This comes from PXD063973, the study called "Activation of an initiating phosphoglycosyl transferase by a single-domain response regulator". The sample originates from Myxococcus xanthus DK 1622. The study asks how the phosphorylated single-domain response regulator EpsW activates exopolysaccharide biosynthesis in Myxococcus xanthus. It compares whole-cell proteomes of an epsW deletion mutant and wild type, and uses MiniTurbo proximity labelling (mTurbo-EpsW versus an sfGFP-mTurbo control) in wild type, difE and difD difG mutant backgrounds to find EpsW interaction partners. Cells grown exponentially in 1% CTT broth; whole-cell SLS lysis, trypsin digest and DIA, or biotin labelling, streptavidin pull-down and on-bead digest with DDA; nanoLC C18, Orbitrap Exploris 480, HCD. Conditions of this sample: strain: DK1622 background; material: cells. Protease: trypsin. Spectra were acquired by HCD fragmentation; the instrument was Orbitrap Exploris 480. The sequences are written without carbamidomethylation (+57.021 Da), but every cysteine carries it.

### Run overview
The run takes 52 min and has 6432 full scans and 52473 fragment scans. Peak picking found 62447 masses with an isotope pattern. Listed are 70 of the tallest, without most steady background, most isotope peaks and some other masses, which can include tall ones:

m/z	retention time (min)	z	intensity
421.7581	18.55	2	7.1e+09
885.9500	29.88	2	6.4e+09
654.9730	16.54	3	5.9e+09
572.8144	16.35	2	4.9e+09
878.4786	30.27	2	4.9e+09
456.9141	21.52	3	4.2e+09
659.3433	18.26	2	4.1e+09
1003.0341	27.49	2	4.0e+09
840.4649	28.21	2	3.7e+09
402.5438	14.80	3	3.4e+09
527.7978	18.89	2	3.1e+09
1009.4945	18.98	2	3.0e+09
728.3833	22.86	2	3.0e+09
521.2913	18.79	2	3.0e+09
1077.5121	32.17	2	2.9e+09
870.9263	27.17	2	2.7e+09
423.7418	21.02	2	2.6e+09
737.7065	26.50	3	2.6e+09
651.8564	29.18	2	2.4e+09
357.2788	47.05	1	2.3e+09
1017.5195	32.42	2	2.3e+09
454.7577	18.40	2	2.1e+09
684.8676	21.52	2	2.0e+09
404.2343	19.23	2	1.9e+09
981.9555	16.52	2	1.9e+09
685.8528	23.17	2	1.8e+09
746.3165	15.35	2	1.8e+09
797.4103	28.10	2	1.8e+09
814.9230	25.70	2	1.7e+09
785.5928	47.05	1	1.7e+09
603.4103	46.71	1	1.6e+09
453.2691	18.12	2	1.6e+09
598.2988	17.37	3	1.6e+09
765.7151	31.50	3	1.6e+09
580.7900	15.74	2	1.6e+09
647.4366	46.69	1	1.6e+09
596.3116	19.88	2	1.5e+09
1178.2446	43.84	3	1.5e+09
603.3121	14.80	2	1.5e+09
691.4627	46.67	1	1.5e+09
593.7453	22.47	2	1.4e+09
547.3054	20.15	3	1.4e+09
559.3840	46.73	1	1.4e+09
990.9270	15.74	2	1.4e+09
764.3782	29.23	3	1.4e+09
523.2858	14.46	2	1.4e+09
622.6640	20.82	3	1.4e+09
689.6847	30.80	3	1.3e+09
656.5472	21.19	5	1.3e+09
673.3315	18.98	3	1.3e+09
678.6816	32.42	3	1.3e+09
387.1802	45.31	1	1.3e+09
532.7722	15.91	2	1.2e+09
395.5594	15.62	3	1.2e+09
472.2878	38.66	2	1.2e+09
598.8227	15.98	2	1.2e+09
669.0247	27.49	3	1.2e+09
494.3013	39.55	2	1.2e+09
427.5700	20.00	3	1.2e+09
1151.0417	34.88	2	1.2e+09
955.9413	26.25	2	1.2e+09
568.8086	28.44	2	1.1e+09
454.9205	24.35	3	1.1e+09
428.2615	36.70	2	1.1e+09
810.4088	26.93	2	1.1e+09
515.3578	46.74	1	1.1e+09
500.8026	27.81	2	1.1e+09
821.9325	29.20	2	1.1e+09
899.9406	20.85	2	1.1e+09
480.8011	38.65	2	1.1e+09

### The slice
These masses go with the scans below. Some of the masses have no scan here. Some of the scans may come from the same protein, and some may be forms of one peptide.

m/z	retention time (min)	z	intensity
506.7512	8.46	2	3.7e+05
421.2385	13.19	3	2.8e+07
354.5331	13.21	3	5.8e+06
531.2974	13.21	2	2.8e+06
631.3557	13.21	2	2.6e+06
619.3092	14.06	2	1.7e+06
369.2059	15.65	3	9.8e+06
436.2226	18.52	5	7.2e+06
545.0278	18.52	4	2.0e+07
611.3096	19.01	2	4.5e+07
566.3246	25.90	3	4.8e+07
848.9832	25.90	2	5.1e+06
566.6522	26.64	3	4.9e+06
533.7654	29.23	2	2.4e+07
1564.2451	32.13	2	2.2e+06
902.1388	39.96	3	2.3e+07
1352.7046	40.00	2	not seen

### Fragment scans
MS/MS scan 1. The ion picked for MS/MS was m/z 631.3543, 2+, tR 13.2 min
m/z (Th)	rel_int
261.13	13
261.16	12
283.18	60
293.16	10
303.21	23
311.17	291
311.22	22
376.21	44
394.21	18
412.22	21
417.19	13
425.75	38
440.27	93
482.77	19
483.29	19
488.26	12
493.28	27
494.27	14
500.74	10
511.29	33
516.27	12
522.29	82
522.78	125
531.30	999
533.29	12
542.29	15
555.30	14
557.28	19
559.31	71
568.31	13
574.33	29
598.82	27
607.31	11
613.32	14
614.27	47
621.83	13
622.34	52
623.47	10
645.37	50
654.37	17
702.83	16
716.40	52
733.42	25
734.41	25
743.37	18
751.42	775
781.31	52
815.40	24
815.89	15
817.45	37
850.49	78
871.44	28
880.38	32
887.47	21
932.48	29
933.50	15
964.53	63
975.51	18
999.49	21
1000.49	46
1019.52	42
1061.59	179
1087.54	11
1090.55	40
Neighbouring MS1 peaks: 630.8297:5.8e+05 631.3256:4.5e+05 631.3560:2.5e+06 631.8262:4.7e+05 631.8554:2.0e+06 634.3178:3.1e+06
Proposed sequence: SLPNVPVDHKR, 99%
Protein: Dihydrolipoyl dehydrogenase (lpdA, Q1D4M9)
Assigned peaks: 303.21 y(2), 440.27 y(3), 555.30 y(4), 654.37 y(5), 751.42 y(6), 376.21 y(6)²⁺, 850.49 y(7), 425.75 y(7)²⁺, 964.53 y(8), 482.77 y(8)²⁺, 1061.59 y(9), 531.30 y(9)²⁺, 412.22 b(4), 511.29 b(5), 733.42 y(6)-H2O, 522.29 y(9)-H2O²⁺, 522.78 y(9)-NH3²⁺, 394.21 b(4)-H2O, 493.28 b(5)-H2O, 494.27 b(5)-NH3, 483.29 a(5), 311.17 int(PNV)

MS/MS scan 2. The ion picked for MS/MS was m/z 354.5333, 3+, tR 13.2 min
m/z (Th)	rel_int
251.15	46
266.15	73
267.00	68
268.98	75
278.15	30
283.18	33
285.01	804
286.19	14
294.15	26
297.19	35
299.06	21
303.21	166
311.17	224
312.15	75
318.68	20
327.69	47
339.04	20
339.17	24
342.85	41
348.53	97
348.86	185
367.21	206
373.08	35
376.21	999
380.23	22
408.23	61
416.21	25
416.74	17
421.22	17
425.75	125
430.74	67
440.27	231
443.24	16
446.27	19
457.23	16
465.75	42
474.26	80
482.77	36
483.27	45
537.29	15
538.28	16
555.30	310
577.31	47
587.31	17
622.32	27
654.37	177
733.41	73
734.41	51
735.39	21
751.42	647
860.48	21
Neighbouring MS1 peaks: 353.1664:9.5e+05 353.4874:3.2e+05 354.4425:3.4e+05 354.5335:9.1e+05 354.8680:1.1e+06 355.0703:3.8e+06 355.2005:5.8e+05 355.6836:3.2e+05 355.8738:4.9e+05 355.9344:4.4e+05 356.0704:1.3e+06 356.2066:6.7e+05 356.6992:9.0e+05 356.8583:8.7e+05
Relative to scan 1, this peptide measures about 200.12 Da lighter. The two peak together, so the shorter may have broken off the longer in the ion source. The peaks in common include that scan's y(2), y(3), y(4), y(5), y(6), y(6)²⁺, y(7)²⁺ and y(8)²⁺. Moved by the same mass: that scan's b(5) to 311.17 (b(3) here).
Proposed sequence: PNVPVDHKR, 99%
Protein: Dihydrolipoyl dehydrogenase (lpdA, Q1D4M9)
Assigned peaks: 303.21 y(2), 440.27 y(3), 555.30 y(4), 278.15 y(4)²⁺, 654.37 y(5), 327.69 y(5)²⁺, 751.42 y(6), 376.21 y(6)²⁺, 425.75 y(7)²⁺, 482.77 y(8)²⁺, 311.17 b(3), 408.23 b(4), 622.32 b(6), 286.19 y(2)-NH3, 537.29 y(4)-H2O, 538.28 y(4)-NH3, 318.68 y(5)-H2O²⁺, 733.41 y(6)-H2O, 367.21 y(6)-H2O²⁺, 416.74 y(7)-H2O²⁺, 474.26 y(8)-NH3²⁺, 294.15 b(3)-NH3, 283.18 a(3), 380.23 a(4), 348.53 precursor-H2O³⁺, 348.86 precursor-NH3³⁺, 312.15 int(PVD), 577.31 int(PVDHK)

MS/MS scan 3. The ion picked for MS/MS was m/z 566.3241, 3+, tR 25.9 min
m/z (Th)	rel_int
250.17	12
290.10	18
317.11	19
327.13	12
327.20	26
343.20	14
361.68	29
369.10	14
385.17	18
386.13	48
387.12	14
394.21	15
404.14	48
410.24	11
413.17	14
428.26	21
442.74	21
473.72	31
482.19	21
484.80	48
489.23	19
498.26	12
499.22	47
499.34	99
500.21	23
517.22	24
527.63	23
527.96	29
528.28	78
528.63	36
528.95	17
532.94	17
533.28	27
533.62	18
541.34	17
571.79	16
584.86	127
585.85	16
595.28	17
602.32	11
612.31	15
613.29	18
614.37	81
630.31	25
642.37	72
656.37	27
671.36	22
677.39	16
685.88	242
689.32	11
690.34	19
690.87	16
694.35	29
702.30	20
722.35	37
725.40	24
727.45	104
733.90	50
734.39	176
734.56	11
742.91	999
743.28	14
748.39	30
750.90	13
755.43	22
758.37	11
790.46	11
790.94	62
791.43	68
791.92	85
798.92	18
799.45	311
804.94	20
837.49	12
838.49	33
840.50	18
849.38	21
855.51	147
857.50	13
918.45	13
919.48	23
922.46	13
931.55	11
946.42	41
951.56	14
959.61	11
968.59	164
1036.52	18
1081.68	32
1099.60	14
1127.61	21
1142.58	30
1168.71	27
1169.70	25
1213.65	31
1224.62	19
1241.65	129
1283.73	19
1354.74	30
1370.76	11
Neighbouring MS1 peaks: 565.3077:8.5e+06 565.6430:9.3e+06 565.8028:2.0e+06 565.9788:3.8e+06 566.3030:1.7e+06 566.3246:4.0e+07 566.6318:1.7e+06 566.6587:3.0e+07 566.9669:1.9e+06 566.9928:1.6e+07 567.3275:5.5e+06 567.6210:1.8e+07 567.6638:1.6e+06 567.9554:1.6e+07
Proposed sequence: VLNSDSILQIDRVPK, 99%
Protein: Dihydrolipoyl dehydrogenase (lpdA, Q1D4M9)
Assigned peaks: 499.34 y(4), 250.17 y(4)²⁺, 614.37 y(5), 727.45 y(6), 855.51 y(7), 428.26 y(7)²⁺, 968.59 y(8), 484.80 y(8)²⁺, 1081.68 y(9), 541.34 y(9)²⁺, 1168.71 y(10), 584.86 y(10)²⁺, 1283.73 y(11), 642.37 y(11)²⁺, 1370.76 y(12), 685.88 y(12)²⁺, 742.91 y(13)²⁺, 799.45 y(14)²⁺, 327.20 b(3), 1354.74 b(12), 837.49 y(7)-H2O, 838.49 y(7)-NH3, 951.56 y(8)-NH3, 733.90 y(13)-H2O²⁺, 734.39 y(13)-NH3²⁺, 790.94 y(14)-NH3²⁺, 290.10 int(SDS), 317.11 int(NSD), 404.14 int(NSDS)

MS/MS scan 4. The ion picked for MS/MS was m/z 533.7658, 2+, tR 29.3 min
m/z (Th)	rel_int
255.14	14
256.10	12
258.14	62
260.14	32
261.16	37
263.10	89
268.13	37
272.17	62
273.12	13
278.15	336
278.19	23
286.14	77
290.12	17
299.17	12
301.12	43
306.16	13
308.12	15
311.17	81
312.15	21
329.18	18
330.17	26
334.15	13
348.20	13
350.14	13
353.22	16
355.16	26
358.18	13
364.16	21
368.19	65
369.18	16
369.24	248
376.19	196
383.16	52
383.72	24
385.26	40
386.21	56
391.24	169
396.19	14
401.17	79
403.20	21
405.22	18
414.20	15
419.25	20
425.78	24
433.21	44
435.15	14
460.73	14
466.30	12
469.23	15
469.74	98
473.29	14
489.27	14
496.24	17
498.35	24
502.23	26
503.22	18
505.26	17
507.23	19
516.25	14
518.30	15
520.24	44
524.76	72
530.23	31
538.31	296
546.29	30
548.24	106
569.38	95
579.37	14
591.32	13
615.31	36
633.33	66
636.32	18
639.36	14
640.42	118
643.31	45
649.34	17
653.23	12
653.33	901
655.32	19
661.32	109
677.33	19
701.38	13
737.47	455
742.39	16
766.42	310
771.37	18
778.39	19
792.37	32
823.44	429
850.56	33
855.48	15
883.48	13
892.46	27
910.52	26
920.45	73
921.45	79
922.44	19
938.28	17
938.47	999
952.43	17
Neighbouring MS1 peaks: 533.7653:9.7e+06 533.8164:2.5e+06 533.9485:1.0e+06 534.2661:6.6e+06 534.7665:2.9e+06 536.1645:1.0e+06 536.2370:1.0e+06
Proposed sequence: GAN[Deamidated]GIDFLMK, 99%
Protein: Dihydrolipoyl dehydrogenase (lpdA, Q1D4M9)
Assigned peaks: 278.15 y(2), 391.24 y(3), 538.31 y(4), 653.33 y(5), 766.42 y(6), 383.72 y(6)²⁺, 823.44 y(7), 938.47 y(8), 469.74 y(8)²⁺, 301.12 b(4), 414.20 b(5), 260.14 y(2)-H2O, 920.45 y(8)-H2O, 460.73 y(8)-H2O²⁺, 396.19 b(5)-H2O, 771.37 b(8)-H2O, 273.12 a(4), 386.21 a(5), 524.76 precursor-H2O²⁺, 261.16 int(FL), 263.10 int(DF), 286.14 int(N[Deamidated]GI), 376.19 int(IDF), 401.17 int(N[Deamidated]GID), 433.21 int(GIDF), 489.27 int(IDFL), 507.23 int(DFLM), 921.45 y(8)-H2O 13C

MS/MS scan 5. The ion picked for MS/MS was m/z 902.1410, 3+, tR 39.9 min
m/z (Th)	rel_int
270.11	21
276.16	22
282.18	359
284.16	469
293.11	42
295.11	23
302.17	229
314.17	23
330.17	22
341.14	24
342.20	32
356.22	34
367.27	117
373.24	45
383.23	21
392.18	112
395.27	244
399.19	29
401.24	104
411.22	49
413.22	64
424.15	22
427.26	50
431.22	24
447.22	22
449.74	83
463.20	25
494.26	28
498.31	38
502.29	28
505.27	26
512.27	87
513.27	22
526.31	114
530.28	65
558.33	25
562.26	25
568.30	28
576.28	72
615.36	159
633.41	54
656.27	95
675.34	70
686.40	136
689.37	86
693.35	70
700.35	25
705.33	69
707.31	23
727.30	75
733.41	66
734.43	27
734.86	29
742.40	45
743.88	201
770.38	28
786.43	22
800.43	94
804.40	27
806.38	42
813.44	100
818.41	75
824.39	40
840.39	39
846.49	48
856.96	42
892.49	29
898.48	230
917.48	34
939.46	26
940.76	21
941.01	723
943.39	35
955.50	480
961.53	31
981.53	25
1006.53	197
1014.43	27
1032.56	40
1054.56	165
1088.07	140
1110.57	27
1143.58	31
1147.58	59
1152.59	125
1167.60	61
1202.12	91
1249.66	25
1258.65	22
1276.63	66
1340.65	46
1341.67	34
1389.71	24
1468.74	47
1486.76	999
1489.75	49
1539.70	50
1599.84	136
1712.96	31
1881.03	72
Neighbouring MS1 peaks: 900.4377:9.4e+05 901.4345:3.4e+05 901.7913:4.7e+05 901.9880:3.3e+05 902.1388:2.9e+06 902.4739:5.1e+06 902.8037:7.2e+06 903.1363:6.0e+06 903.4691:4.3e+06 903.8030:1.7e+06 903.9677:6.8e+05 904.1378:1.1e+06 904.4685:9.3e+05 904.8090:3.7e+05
Proposed sequence: TSIVEYMPALLPIEDADISKELEK, 99%
Protein: Dihydrolipoyl dehydrogenase (lpdA, Q1D4M9)
Assigned peaks: 276.16 y(2), 733.41 y(6), 846.49 y(7), 961.53 y(8), 1032.56 y(9), 1147.58 y(10), 1276.63 y(11), 1389.71 y(12), 1486.76 y(13), 743.88 y(13)²⁺, 1599.84 y(14), 800.43 y(14)²⁺, 1712.96 y(15), 856.96 y(15)²⁺, 892.49 y(16)²⁺, 1881.03 y(17), 941.01 y(17)²⁺, 1006.53 y(18)²⁺, 1088.07 y(19)²⁺, 1152.59 y(20)²⁺, 1202.12 y(21)²⁺, 1258.65 y(22)²⁺, 302.17 b(3), 401.24 b(4), 530.28 b(5), 693.35 b(6), 824.39 b(7), 1468.74 y(13)-H2O, 1143.58 y(20)-H2O²⁺, 1249.66 y(22)-H2O²⁺, 284.16 b(3)-H2O, 383.23 b(4)-H2O, 512.27 b(5)-H2O, 675.34 b(6)-H2O, 806.38 b(7)-H2O, 373.24 a(4), 502.29 a(5), 282.18 int(PAL), 293.11 int(EY), 295.11 int(YM), 342.20 int(IVE), 392.18 int(VEY), 395.27 int(PALL), 413.22 int(MPAL), 424.15 int(EYM), 505.27 int(IVEY)

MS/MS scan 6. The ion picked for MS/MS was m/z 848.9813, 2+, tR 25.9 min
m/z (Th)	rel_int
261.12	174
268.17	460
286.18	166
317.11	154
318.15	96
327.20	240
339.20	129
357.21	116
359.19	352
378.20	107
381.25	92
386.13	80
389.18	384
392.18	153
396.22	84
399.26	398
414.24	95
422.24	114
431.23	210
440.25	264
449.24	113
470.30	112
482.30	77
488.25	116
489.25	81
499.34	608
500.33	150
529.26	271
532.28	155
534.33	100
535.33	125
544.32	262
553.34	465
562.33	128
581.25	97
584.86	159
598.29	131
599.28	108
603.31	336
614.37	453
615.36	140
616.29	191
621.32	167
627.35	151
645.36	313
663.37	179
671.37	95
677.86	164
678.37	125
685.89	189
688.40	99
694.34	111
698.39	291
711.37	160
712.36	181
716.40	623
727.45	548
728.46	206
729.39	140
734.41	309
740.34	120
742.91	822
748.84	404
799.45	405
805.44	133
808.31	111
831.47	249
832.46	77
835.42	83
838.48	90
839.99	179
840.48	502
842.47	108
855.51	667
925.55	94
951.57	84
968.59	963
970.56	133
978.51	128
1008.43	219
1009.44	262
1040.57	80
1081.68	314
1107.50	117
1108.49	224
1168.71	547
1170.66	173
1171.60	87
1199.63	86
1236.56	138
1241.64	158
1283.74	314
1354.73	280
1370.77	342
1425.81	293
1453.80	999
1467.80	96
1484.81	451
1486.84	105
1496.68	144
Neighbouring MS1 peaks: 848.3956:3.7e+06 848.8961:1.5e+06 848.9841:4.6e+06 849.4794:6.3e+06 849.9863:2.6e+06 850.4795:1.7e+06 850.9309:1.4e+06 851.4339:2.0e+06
The same neutral mass as scan 3, in a different charge state and at about the same time. The peaks in common include that scan's y(9), y(10), y(10)²⁺, y(11), y(12), y(12)²⁺, y(13)²⁺ and y(14)²⁺.
Proposed sequence: VLNSDSILQIDRVPK, 99%
Protein: Dihydrolipoyl dehydrogenase (lpdA, Q1D4M9)
Assigned peaks: 499.34 y(4), 614.37 y(5), 727.45 y(6), 855.51 y(7), 968.59 y(8), 1081.68 y(9), 1168.71 y(10), 584.86 y(10)²⁺, 1283.74 y(11), 1370.77 y(12), 685.89 y(12)²⁺, 1484.81 y(13), 742.91 y(13)²⁺, 799.45 y(14)²⁺, 327.20 b(3), 414.24 b(4), 529.26 b(5), 842.47 b(8), 1354.73 b(12), 1453.80 b(13), 838.48 y(7)-NH3, 951.57 y(8)-NH3, 396.22 b(4)-H2O, 598.29 b(6)-H2O, 711.37 b(7)-H2O, 1425.81 a(13), 840.48 precursor-NH3²⁺, 317.11 int(NSD)

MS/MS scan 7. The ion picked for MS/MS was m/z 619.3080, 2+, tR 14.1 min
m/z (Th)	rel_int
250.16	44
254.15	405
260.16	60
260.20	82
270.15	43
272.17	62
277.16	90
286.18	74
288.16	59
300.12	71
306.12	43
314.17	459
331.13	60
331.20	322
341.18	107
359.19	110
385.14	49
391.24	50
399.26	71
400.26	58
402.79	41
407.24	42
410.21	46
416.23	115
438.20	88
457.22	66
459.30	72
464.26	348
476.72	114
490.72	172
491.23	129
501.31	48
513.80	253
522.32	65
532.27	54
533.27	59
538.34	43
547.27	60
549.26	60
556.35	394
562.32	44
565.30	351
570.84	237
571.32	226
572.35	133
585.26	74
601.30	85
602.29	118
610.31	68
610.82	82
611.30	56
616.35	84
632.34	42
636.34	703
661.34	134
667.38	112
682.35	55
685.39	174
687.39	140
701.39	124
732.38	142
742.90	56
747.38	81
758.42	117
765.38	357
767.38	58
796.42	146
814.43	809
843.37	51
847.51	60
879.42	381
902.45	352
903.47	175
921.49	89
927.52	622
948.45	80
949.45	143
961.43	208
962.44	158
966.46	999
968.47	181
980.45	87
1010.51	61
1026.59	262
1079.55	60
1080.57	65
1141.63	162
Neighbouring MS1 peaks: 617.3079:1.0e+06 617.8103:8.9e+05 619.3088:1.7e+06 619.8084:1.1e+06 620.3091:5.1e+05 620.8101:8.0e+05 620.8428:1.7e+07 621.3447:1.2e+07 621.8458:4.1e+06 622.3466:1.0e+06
Proposed sequence: ASISNEATGM[Oxidation]IK, 99%
Protein: Dihydrolipoyl dehydrogenase (lpdA, Q1D4M9)
Assigned peaks: 260.20 y(2), 407.24 y(3), 464.26 y(4), 565.30 y(5), 636.34 y(6), 765.38 y(7), 879.42 y(8), 966.46 y(9), 1079.55 y(10), 359.19 b(4), 602.29 b(6), 400.26 y(4)-CH4SO, 501.31 y(5)-CH4SO, 701.39 y(7)-CH4SO, 747.38 y(7)-H2O, 948.45 y(9)-H2O, 254.15 b(3)-H2O, 341.18 b(4)-H2O, 331.20 a(4), 610.31 precursor-H2O²⁺, 270.15 int(SIS-H2O), 288.16 int(SIS), 331.13 int(SNE), 610.82 precursor-H2O²⁺ 13C

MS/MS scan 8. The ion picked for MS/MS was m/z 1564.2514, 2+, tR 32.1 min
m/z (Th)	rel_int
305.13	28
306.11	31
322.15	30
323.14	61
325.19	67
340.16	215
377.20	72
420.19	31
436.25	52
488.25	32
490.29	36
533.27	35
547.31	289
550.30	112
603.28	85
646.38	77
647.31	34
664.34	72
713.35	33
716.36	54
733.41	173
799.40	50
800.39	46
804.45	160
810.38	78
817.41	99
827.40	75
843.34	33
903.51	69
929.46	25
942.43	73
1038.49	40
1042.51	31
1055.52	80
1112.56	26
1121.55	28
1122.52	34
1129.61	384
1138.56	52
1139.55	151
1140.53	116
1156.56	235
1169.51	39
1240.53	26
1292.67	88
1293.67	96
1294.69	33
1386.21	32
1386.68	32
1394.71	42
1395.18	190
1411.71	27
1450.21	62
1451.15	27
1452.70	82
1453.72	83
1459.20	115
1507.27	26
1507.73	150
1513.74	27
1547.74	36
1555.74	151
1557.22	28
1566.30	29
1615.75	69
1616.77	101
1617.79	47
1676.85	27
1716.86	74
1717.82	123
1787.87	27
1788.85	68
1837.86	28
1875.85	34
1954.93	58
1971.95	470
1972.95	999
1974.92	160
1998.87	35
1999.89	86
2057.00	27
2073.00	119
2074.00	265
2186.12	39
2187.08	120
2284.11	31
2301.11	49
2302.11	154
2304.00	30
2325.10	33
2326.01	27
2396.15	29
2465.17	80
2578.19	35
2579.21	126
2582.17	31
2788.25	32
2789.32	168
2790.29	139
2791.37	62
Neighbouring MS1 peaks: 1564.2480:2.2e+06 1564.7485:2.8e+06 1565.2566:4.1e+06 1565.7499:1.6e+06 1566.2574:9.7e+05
Proposed sequence: NPQPINYDLTPSATYCYPEVASVGLTEK, 99%
Protein: Dihydrolipoyl dehydrogenase (lpdA, Q1D4M9)
Assigned peaks: 377.20 y(3), 490.29 y(4), 547.31 y(5), 646.38 y(6), 733.41 y(7), 804.45 y(8), 903.51 y(9), 1129.61 y(11), 1292.67 y(12), 1452.70 y(13), 1615.75 y(14), 1787.87 y(16), 1971.95 y(18), 2073.00 y(19), 2301.11 y(21), 2578.19 y(23), 340.16 b(3), 550.30 b(5), 664.34 b(6), 827.40 b(7), 942.43 b(8), 1055.52 b(9), 1156.56 b(10), 1411.71 b(13), 1998.87 b(17), 1954.93 y(18)-NH3, 2284.11 y(21)-NH3, 1450.21 y(26)-NH3²⁺, 322.15 b(3)-H2O, 323.14 b(3)-NH3, 420.19 b(4)-NH3, 533.27 b(5)-NH3, 647.31 b(6)-NH3, 810.38 b(7)-NH3, 1038.49 b(9)-NH3, 1138.56 b(10)-H2O, 1139.55 b(10)-NH3, 799.40 a(7), 1555.74 precursor-NH3²⁺, 325.19 int(PIN), 436.25 int(PQPI), 488.25 int(PINY), 603.28 int(PINYD), 716.36 int(PINYDL), 1293.67 y(12) 13C, 1972.95 y(18) 13C, 2074.00 y(19) 13C

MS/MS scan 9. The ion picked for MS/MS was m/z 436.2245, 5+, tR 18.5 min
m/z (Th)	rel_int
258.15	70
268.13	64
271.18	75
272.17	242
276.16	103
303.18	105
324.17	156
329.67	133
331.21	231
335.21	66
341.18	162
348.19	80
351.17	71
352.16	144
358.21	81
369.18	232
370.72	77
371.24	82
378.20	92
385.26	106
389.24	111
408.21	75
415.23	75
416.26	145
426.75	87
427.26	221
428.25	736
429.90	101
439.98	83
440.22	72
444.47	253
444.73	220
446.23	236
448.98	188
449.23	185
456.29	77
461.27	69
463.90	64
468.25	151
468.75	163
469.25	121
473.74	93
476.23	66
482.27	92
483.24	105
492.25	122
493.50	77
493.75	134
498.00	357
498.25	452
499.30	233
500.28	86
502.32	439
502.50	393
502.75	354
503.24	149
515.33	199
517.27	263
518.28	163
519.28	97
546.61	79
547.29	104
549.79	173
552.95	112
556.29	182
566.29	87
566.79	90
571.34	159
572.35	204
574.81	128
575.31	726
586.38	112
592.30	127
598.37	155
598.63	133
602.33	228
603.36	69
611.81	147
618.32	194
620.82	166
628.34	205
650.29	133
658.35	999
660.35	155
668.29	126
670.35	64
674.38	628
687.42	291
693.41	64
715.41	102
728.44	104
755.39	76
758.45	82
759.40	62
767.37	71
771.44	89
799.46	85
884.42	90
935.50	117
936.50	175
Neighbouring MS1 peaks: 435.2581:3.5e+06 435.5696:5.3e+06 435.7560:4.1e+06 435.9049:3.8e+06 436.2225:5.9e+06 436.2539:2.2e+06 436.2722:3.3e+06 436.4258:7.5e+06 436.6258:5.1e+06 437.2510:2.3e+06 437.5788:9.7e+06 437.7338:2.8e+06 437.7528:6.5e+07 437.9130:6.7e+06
Proposed sequence: GIDVHTGSAVEKVEHTADGVR, 90%
Protein: Dihydrolipoyl dehydrogenase (lpdA, Q1D4M9)
Assigned peaks: 331.21 y(3), 446.23 y(4), 517.27 y(5), 618.32 y(6), 755.39 y(7), 378.20 y(7)²⁺, 884.42 y(8), 492.25 y(9)²⁺, 556.29 y(10)²⁺, 620.82 y(11)²⁺, 670.35 y(12)²⁺, 767.37 b(8), 469.25 b(10)²⁺, 483.24 y(9)-H2O²⁺, 547.29 y(10)-H2O²⁺, 611.81 y(11)-H2O²⁺, 268.13 b(3)-H2O, 258.15 a(3)

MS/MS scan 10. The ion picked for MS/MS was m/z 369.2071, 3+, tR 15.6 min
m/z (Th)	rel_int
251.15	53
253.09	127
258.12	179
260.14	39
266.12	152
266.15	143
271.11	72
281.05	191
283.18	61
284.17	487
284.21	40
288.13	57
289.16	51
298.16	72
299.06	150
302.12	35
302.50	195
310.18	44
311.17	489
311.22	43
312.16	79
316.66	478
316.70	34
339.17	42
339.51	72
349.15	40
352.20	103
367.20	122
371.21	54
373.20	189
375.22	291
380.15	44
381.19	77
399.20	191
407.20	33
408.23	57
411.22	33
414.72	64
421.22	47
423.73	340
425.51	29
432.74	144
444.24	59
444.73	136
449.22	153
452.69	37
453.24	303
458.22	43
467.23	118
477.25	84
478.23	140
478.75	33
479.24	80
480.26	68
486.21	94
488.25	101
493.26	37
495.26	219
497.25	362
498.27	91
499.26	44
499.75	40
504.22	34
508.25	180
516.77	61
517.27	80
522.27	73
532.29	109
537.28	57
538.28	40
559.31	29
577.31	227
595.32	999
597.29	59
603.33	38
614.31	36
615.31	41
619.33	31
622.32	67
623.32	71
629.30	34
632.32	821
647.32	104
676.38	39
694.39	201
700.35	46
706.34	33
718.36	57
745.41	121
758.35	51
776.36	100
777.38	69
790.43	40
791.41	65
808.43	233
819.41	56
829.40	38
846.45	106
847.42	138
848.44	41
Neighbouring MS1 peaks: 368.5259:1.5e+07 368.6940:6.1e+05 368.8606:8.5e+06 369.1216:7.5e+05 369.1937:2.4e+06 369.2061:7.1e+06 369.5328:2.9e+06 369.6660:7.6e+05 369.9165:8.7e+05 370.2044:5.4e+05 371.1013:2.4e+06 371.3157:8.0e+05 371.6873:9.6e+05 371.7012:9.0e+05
Relative to scan 1, this peptide measures about 156.09 Da lighter. Shifted by that mass, divided by the ion's charge: scan 1's y(3) to 284.17 (y(2) here), y(4) to 399.20 (y(3) here), y(5) to 498.27 (y(4) here), y(6) to 595.32 (y(5) here), y(6)²⁺ to 298.16 (y(5)²⁺ here).
Proposed sequence: SLPNVPVDHK, 90%
Protein: Dihydrolipoyl dehydrogenase (lpdA, Q1D4M9)
Assigned peaks: 284.17 y(2), 399.20 y(3), 498.27 y(4), 595.32 y(5), 298.16 y(5)²⁺, 694.39 y(6), 808.43 y(7), 453.24 y(8)²⁺, 302.50 y(8)³⁺, 381.19 y(3)-H2O, 480.26 y(4)-H2O, 577.31 y(5)-H2O, 289.16 y(5)-H2O²⁺, 676.38 y(6)-H2O, 791.41 y(7)-NH3, 444.24 y(8)-H2O²⁺, 444.73 y(8)-NH3²⁺, 311.17 int(PNV), 408.23 int(PNVP), 411.22 int(VPVD), 449.22 int(PVDH), 622.32 int(PNVPVD)

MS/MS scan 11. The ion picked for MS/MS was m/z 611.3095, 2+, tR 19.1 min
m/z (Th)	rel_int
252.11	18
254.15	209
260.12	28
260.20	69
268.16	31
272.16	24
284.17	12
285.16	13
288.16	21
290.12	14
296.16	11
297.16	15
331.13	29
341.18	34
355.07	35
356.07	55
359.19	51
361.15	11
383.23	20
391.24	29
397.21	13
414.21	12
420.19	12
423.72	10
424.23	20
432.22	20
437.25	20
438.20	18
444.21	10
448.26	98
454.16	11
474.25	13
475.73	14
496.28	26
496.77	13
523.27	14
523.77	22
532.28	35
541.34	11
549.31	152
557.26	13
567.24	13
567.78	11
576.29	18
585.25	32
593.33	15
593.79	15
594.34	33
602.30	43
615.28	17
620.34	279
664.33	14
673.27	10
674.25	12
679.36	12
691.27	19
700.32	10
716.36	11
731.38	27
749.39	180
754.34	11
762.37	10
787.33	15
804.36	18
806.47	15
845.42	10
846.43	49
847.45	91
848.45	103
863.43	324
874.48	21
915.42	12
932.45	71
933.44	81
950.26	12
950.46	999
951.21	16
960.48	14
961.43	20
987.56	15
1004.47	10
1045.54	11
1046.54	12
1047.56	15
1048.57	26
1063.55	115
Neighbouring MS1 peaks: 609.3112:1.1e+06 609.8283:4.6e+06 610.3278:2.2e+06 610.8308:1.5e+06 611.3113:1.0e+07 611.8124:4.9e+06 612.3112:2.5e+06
Against scan 7, the neutral mass is about 16.00 Da lighter. Recurring here: that scan's b(4) and y(2). Shifted by that mass: scan 7's y(3) to 391.24, y(4) to 448.26, y(5) to 549.31, y(6) to 620.34, y(7) to 749.39.
Proposed sequence: ASISNEATGMIK, 99%
Protein: Dihydrolipoyl dehydrogenase (lpdA, Q1D4M9)
Assigned peaks: 260.20 y(2), 391.24 y(3), 448.26 y(4), 549.31 y(5), 620.34 y(6), 749.39 y(7), 863.43 y(8), 432.22 y(8)²⁺, 950.46 y(9), 475.73 y(9)²⁺, 1063.55 y(10), 532.28 y(10)²⁺, 272.16 b(3), 359.19 b(4), 731.38 y(7)-H2O, 845.42 y(8)-H2O, 932.45 y(9)-H2O, 933.44 y(9)-NH3, 1045.54 y(10)-H2O, 523.27 y(10)-H2O²⁺, 523.77 y(10)-NH3²⁺, 254.15 b(3)-H2O, 341.18 b(4)-H2O, 585.25 b(6)-NH3, 602.30 precursor-H2O²⁺, 288.16 int(SIS), 290.12 int(TGM), 331.13 int(SNE), 361.15 int(ATGM), 1046.54 y(10)-H2O 13C, 1047.56 y(10)-H2O 13C2

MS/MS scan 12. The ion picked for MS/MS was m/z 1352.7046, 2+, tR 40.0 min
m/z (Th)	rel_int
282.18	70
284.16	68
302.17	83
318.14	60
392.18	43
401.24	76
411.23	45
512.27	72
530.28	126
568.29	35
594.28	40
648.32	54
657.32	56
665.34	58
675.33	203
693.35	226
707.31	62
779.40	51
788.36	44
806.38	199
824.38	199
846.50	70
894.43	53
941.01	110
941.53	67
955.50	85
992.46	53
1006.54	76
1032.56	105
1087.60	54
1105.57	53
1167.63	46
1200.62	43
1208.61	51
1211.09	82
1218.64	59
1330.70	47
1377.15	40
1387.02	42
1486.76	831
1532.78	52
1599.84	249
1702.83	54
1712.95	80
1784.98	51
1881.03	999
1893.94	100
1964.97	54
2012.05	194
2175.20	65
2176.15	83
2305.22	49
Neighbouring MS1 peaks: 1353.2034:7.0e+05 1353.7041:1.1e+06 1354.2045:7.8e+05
The same neutral mass as scan 5, in a different charge state and at about the same time. The peaks in common include that scan's y(7), y(9), y(13), y(14), y(15), y(17), y(17)²⁺ and y(18)²⁺.
Proposed sequence: TSIVEYMPALLPIEDADISKELEK, 90%
Protein: Dihydrolipoyl dehydrogenase (lpdA, Q1D4M9)
Assigned peaks: 846.50 y(7), 1032.56 y(9), 1486.76 y(13), 1599.84 y(14), 1712.95 y(15), 1881.03 y(17), 941.01 y(17)²⁺, 2012.05 y(18), 1006.54 y(18)²⁺, 302.17 b(3), 401.24 b(4), 530.28 b(5), 693.35 b(6), 824.38 b(7), 992.46 b(9), 1105.57 b(10), 1218.64 b(11), 284.16 b(3)-H2O, 512.27 b(5)-H2O, 675.33 b(6)-H2O, 806.38 b(7)-H2O, 1200.62 b(11)-H2O, 282.18 int(PAL), 392.18 int(VEY)

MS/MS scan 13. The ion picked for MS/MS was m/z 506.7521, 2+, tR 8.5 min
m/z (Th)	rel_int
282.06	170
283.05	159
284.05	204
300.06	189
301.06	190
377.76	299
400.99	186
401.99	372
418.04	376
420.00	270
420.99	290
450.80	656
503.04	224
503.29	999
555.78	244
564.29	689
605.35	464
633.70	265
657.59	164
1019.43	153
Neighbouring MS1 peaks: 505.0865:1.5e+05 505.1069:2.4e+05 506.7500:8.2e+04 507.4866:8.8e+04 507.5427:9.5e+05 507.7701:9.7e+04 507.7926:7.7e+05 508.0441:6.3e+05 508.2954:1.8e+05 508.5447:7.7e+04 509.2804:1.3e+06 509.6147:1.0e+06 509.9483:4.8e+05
Proposed sequence: no reliable match

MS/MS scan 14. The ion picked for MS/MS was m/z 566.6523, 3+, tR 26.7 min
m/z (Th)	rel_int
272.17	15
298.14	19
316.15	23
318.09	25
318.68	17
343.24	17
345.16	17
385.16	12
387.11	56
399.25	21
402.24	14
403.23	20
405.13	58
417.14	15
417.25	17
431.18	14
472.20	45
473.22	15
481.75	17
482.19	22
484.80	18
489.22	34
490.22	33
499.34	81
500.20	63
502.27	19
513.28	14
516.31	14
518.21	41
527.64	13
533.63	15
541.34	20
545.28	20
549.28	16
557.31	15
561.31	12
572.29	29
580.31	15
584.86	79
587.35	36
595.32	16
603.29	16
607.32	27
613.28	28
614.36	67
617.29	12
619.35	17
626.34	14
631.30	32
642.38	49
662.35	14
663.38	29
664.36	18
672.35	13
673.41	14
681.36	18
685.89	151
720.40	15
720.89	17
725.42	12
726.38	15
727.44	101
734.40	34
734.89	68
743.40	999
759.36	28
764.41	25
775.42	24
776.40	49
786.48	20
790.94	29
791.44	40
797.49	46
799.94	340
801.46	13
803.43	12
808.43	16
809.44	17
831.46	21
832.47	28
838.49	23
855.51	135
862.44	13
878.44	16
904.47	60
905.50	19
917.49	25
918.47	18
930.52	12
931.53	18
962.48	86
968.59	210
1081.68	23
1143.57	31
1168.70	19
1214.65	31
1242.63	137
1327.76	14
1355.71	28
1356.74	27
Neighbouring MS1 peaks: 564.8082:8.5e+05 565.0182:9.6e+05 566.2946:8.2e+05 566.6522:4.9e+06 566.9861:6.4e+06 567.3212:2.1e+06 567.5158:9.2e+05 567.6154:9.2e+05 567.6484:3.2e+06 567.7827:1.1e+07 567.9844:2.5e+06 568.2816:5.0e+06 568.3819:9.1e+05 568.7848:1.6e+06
Relative to scan 3, the neutral mass is about 0.98 Da heavier. Recurring here: scan 3's y(7), y(8), y(8)²⁺, y(9), y(9)²⁺, y(10), y(10)²⁺ and y(12)²⁺. Shifted by that mass, divided by the ion's charge: that scan's b(12) to 1355.71, y(13)²⁺ to 743.40, y(14)²⁺ to 799.94.
Proposed sequence: VLN[Deamidated]SDSILQIDRVPK, 99%
Protein: Dihydrolipoyl dehydrogenase (lpdA, Q1D4M9)
Assigned peaks: 343.24 y(3), 499.34 y(4), 614.36 y(5), 727.44 y(6), 855.51 y(7), 968.59 y(8), 484.80 y(8)²⁺, 1081.68 y(9), 541.34 y(9)²⁺, 1168.70 y(10), 584.86 y(10)²⁺, 685.89 y(12)²⁺, 743.40 y(13)²⁺, 799.94 y(14)²⁺, 533.63 y(14)³⁺, 1355.71 b(12), 838.49 y(7)-NH3, 734.40 y(13)-H2O²⁺, 734.89 y(13)-NH3²⁺, 790.94 y(14)-H2O²⁺, 791.44 y(14)-NH3²⁺, 298.14 int(LN[Deamidated]S-H2O), 316.15 int(LN[Deamidated]S), 318.09 int(N[Deamidated]SD), 405.13 int(N[Deamidated]SDS), 431.18 int(LN[Deamidated]SD), 513.28 int(QIDR)

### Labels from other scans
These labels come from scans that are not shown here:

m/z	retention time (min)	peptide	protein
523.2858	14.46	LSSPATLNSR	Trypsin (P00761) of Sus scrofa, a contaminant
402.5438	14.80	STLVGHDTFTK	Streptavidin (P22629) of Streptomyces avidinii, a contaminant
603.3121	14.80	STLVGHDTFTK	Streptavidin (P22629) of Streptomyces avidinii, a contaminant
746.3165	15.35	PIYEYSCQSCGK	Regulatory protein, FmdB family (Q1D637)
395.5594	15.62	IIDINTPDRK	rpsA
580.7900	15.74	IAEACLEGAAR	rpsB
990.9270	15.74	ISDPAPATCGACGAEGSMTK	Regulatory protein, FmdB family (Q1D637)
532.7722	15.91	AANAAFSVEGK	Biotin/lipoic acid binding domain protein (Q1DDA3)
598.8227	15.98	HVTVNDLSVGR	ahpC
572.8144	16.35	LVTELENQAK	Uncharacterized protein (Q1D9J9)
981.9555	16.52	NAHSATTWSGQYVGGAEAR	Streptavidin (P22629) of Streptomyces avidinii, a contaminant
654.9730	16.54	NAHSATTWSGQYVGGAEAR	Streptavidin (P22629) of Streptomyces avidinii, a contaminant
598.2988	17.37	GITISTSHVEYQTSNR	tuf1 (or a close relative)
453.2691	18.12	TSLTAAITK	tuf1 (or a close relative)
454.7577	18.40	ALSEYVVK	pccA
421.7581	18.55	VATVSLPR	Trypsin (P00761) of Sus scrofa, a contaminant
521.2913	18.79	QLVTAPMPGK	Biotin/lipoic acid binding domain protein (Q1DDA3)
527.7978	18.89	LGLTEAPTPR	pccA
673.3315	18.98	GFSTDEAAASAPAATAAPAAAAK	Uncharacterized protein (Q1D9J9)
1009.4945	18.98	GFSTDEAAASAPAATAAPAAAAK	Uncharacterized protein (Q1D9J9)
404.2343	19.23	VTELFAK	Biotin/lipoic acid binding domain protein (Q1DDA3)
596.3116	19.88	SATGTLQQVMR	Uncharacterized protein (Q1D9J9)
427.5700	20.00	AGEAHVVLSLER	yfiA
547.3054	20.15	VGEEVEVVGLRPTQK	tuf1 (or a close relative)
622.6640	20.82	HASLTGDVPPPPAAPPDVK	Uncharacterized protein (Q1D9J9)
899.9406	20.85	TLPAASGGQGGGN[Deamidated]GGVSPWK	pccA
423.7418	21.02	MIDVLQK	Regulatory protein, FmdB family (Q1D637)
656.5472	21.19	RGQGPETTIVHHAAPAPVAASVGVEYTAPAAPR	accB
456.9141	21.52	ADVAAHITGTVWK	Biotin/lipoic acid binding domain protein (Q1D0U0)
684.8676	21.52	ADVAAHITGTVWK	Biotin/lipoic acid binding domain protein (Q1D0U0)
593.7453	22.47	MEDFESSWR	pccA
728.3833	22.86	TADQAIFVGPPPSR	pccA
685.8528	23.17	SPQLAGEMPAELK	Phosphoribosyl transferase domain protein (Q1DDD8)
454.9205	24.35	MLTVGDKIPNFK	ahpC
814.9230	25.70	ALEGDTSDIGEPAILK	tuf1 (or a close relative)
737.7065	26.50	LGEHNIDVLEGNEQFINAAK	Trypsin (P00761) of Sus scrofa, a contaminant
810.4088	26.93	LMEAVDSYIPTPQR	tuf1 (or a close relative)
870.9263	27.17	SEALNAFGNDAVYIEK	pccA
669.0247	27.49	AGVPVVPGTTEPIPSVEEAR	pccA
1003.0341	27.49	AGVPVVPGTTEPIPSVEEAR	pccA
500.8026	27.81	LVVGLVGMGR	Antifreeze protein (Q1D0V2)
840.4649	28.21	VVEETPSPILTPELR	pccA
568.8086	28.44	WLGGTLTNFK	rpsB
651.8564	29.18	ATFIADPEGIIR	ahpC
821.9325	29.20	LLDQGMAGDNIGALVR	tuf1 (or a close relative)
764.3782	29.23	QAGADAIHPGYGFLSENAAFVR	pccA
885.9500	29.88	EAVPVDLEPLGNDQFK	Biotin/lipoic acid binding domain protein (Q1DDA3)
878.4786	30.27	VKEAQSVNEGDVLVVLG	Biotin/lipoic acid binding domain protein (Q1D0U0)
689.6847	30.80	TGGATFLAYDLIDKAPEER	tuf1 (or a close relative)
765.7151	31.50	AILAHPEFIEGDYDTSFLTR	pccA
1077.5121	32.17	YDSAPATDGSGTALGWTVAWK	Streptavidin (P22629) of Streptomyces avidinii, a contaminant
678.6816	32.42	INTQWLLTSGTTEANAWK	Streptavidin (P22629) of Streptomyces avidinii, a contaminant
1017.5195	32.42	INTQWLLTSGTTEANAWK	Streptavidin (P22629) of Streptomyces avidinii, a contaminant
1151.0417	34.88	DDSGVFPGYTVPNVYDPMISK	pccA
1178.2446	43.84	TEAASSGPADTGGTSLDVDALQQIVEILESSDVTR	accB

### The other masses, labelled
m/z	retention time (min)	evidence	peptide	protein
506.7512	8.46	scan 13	unassigned	-
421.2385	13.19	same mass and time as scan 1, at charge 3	SLPNVPVDHKR	lpdA
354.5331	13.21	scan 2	PNVPVDHKR	lpdA
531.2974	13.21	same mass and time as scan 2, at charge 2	PNVPVDHKR	lpdA
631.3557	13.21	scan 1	SLPNVPVDHKR	lpdA
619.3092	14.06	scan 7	ASISNEATGM[Oxidation]IK	lpdA
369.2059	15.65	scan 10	SLPNVPVDHK	lpdA
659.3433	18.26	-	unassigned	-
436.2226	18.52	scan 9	GIDVHTGSAVEKVEHTADGVR	lpdA
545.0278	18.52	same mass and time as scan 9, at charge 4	GIDVHTGSAVEKVEHTADGVR	lpdA
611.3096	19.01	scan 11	ASISNEATGMIK	lpdA
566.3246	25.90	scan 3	VLNSDSILQIDRVPK	lpdA
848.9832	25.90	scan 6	VLNSDSILQIDRVPK	lpdA
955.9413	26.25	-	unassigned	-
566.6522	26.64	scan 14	VLN[Deamidated]SDSILQIDRVPK	lpdA
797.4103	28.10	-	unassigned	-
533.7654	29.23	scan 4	GAN[Deamidated]GIDFLMK	lpdA
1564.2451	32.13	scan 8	NPQPINYDLTPSATYCYPEVASVGLTEK	lpdA
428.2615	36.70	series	probably an ethoxylated polymer, one of a series 44.026 Da apart in neutral mass	-
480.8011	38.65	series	probably an ethoxylated polymer, one of a series 44.026 Da apart in neutral mass	-
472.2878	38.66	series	probably an ethoxylated polymer, one of a series 44.026 Da apart in neutral mass	-
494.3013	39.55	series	probably an ethoxylated polymer, one of a series 44.026 Da apart in neutral mass	-
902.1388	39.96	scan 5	TSIVEYMPALLPIEDADISKELEK	lpdA
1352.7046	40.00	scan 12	TSIVEYMPALLPIEDADISKELEK	lpdA
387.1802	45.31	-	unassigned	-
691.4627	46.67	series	probably an ethoxylated polymer, one of a series 44.026 Da apart in neutral mass	-
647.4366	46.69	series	probably an ethoxylated polymer, one of a series 44.026 Da apart in neutral mass	-
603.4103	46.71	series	probably an ethoxylated polymer, one of a series 44.026 Da apart in neutral mass	-
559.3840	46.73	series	probably an ethoxylated polymer, one of a series 44.026 Da apart in neutral mass	-
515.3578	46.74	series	probably an ethoxylated polymer, one of a series 44.026 Da apart in neutral mass	-
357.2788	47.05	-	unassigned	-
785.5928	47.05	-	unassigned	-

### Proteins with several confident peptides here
- Scans 1, 2, 3, 4, 5, 6, 7, 8, 9, 10, 11, 12 and 14: 9 peptides of Dihydrolipoyl dehydrogenase (lpdA, Q1D4M9). These scans cover residues 95-104, 150-175, 200-223, 229-249, 337-364 and 386-397 of its 465 residues.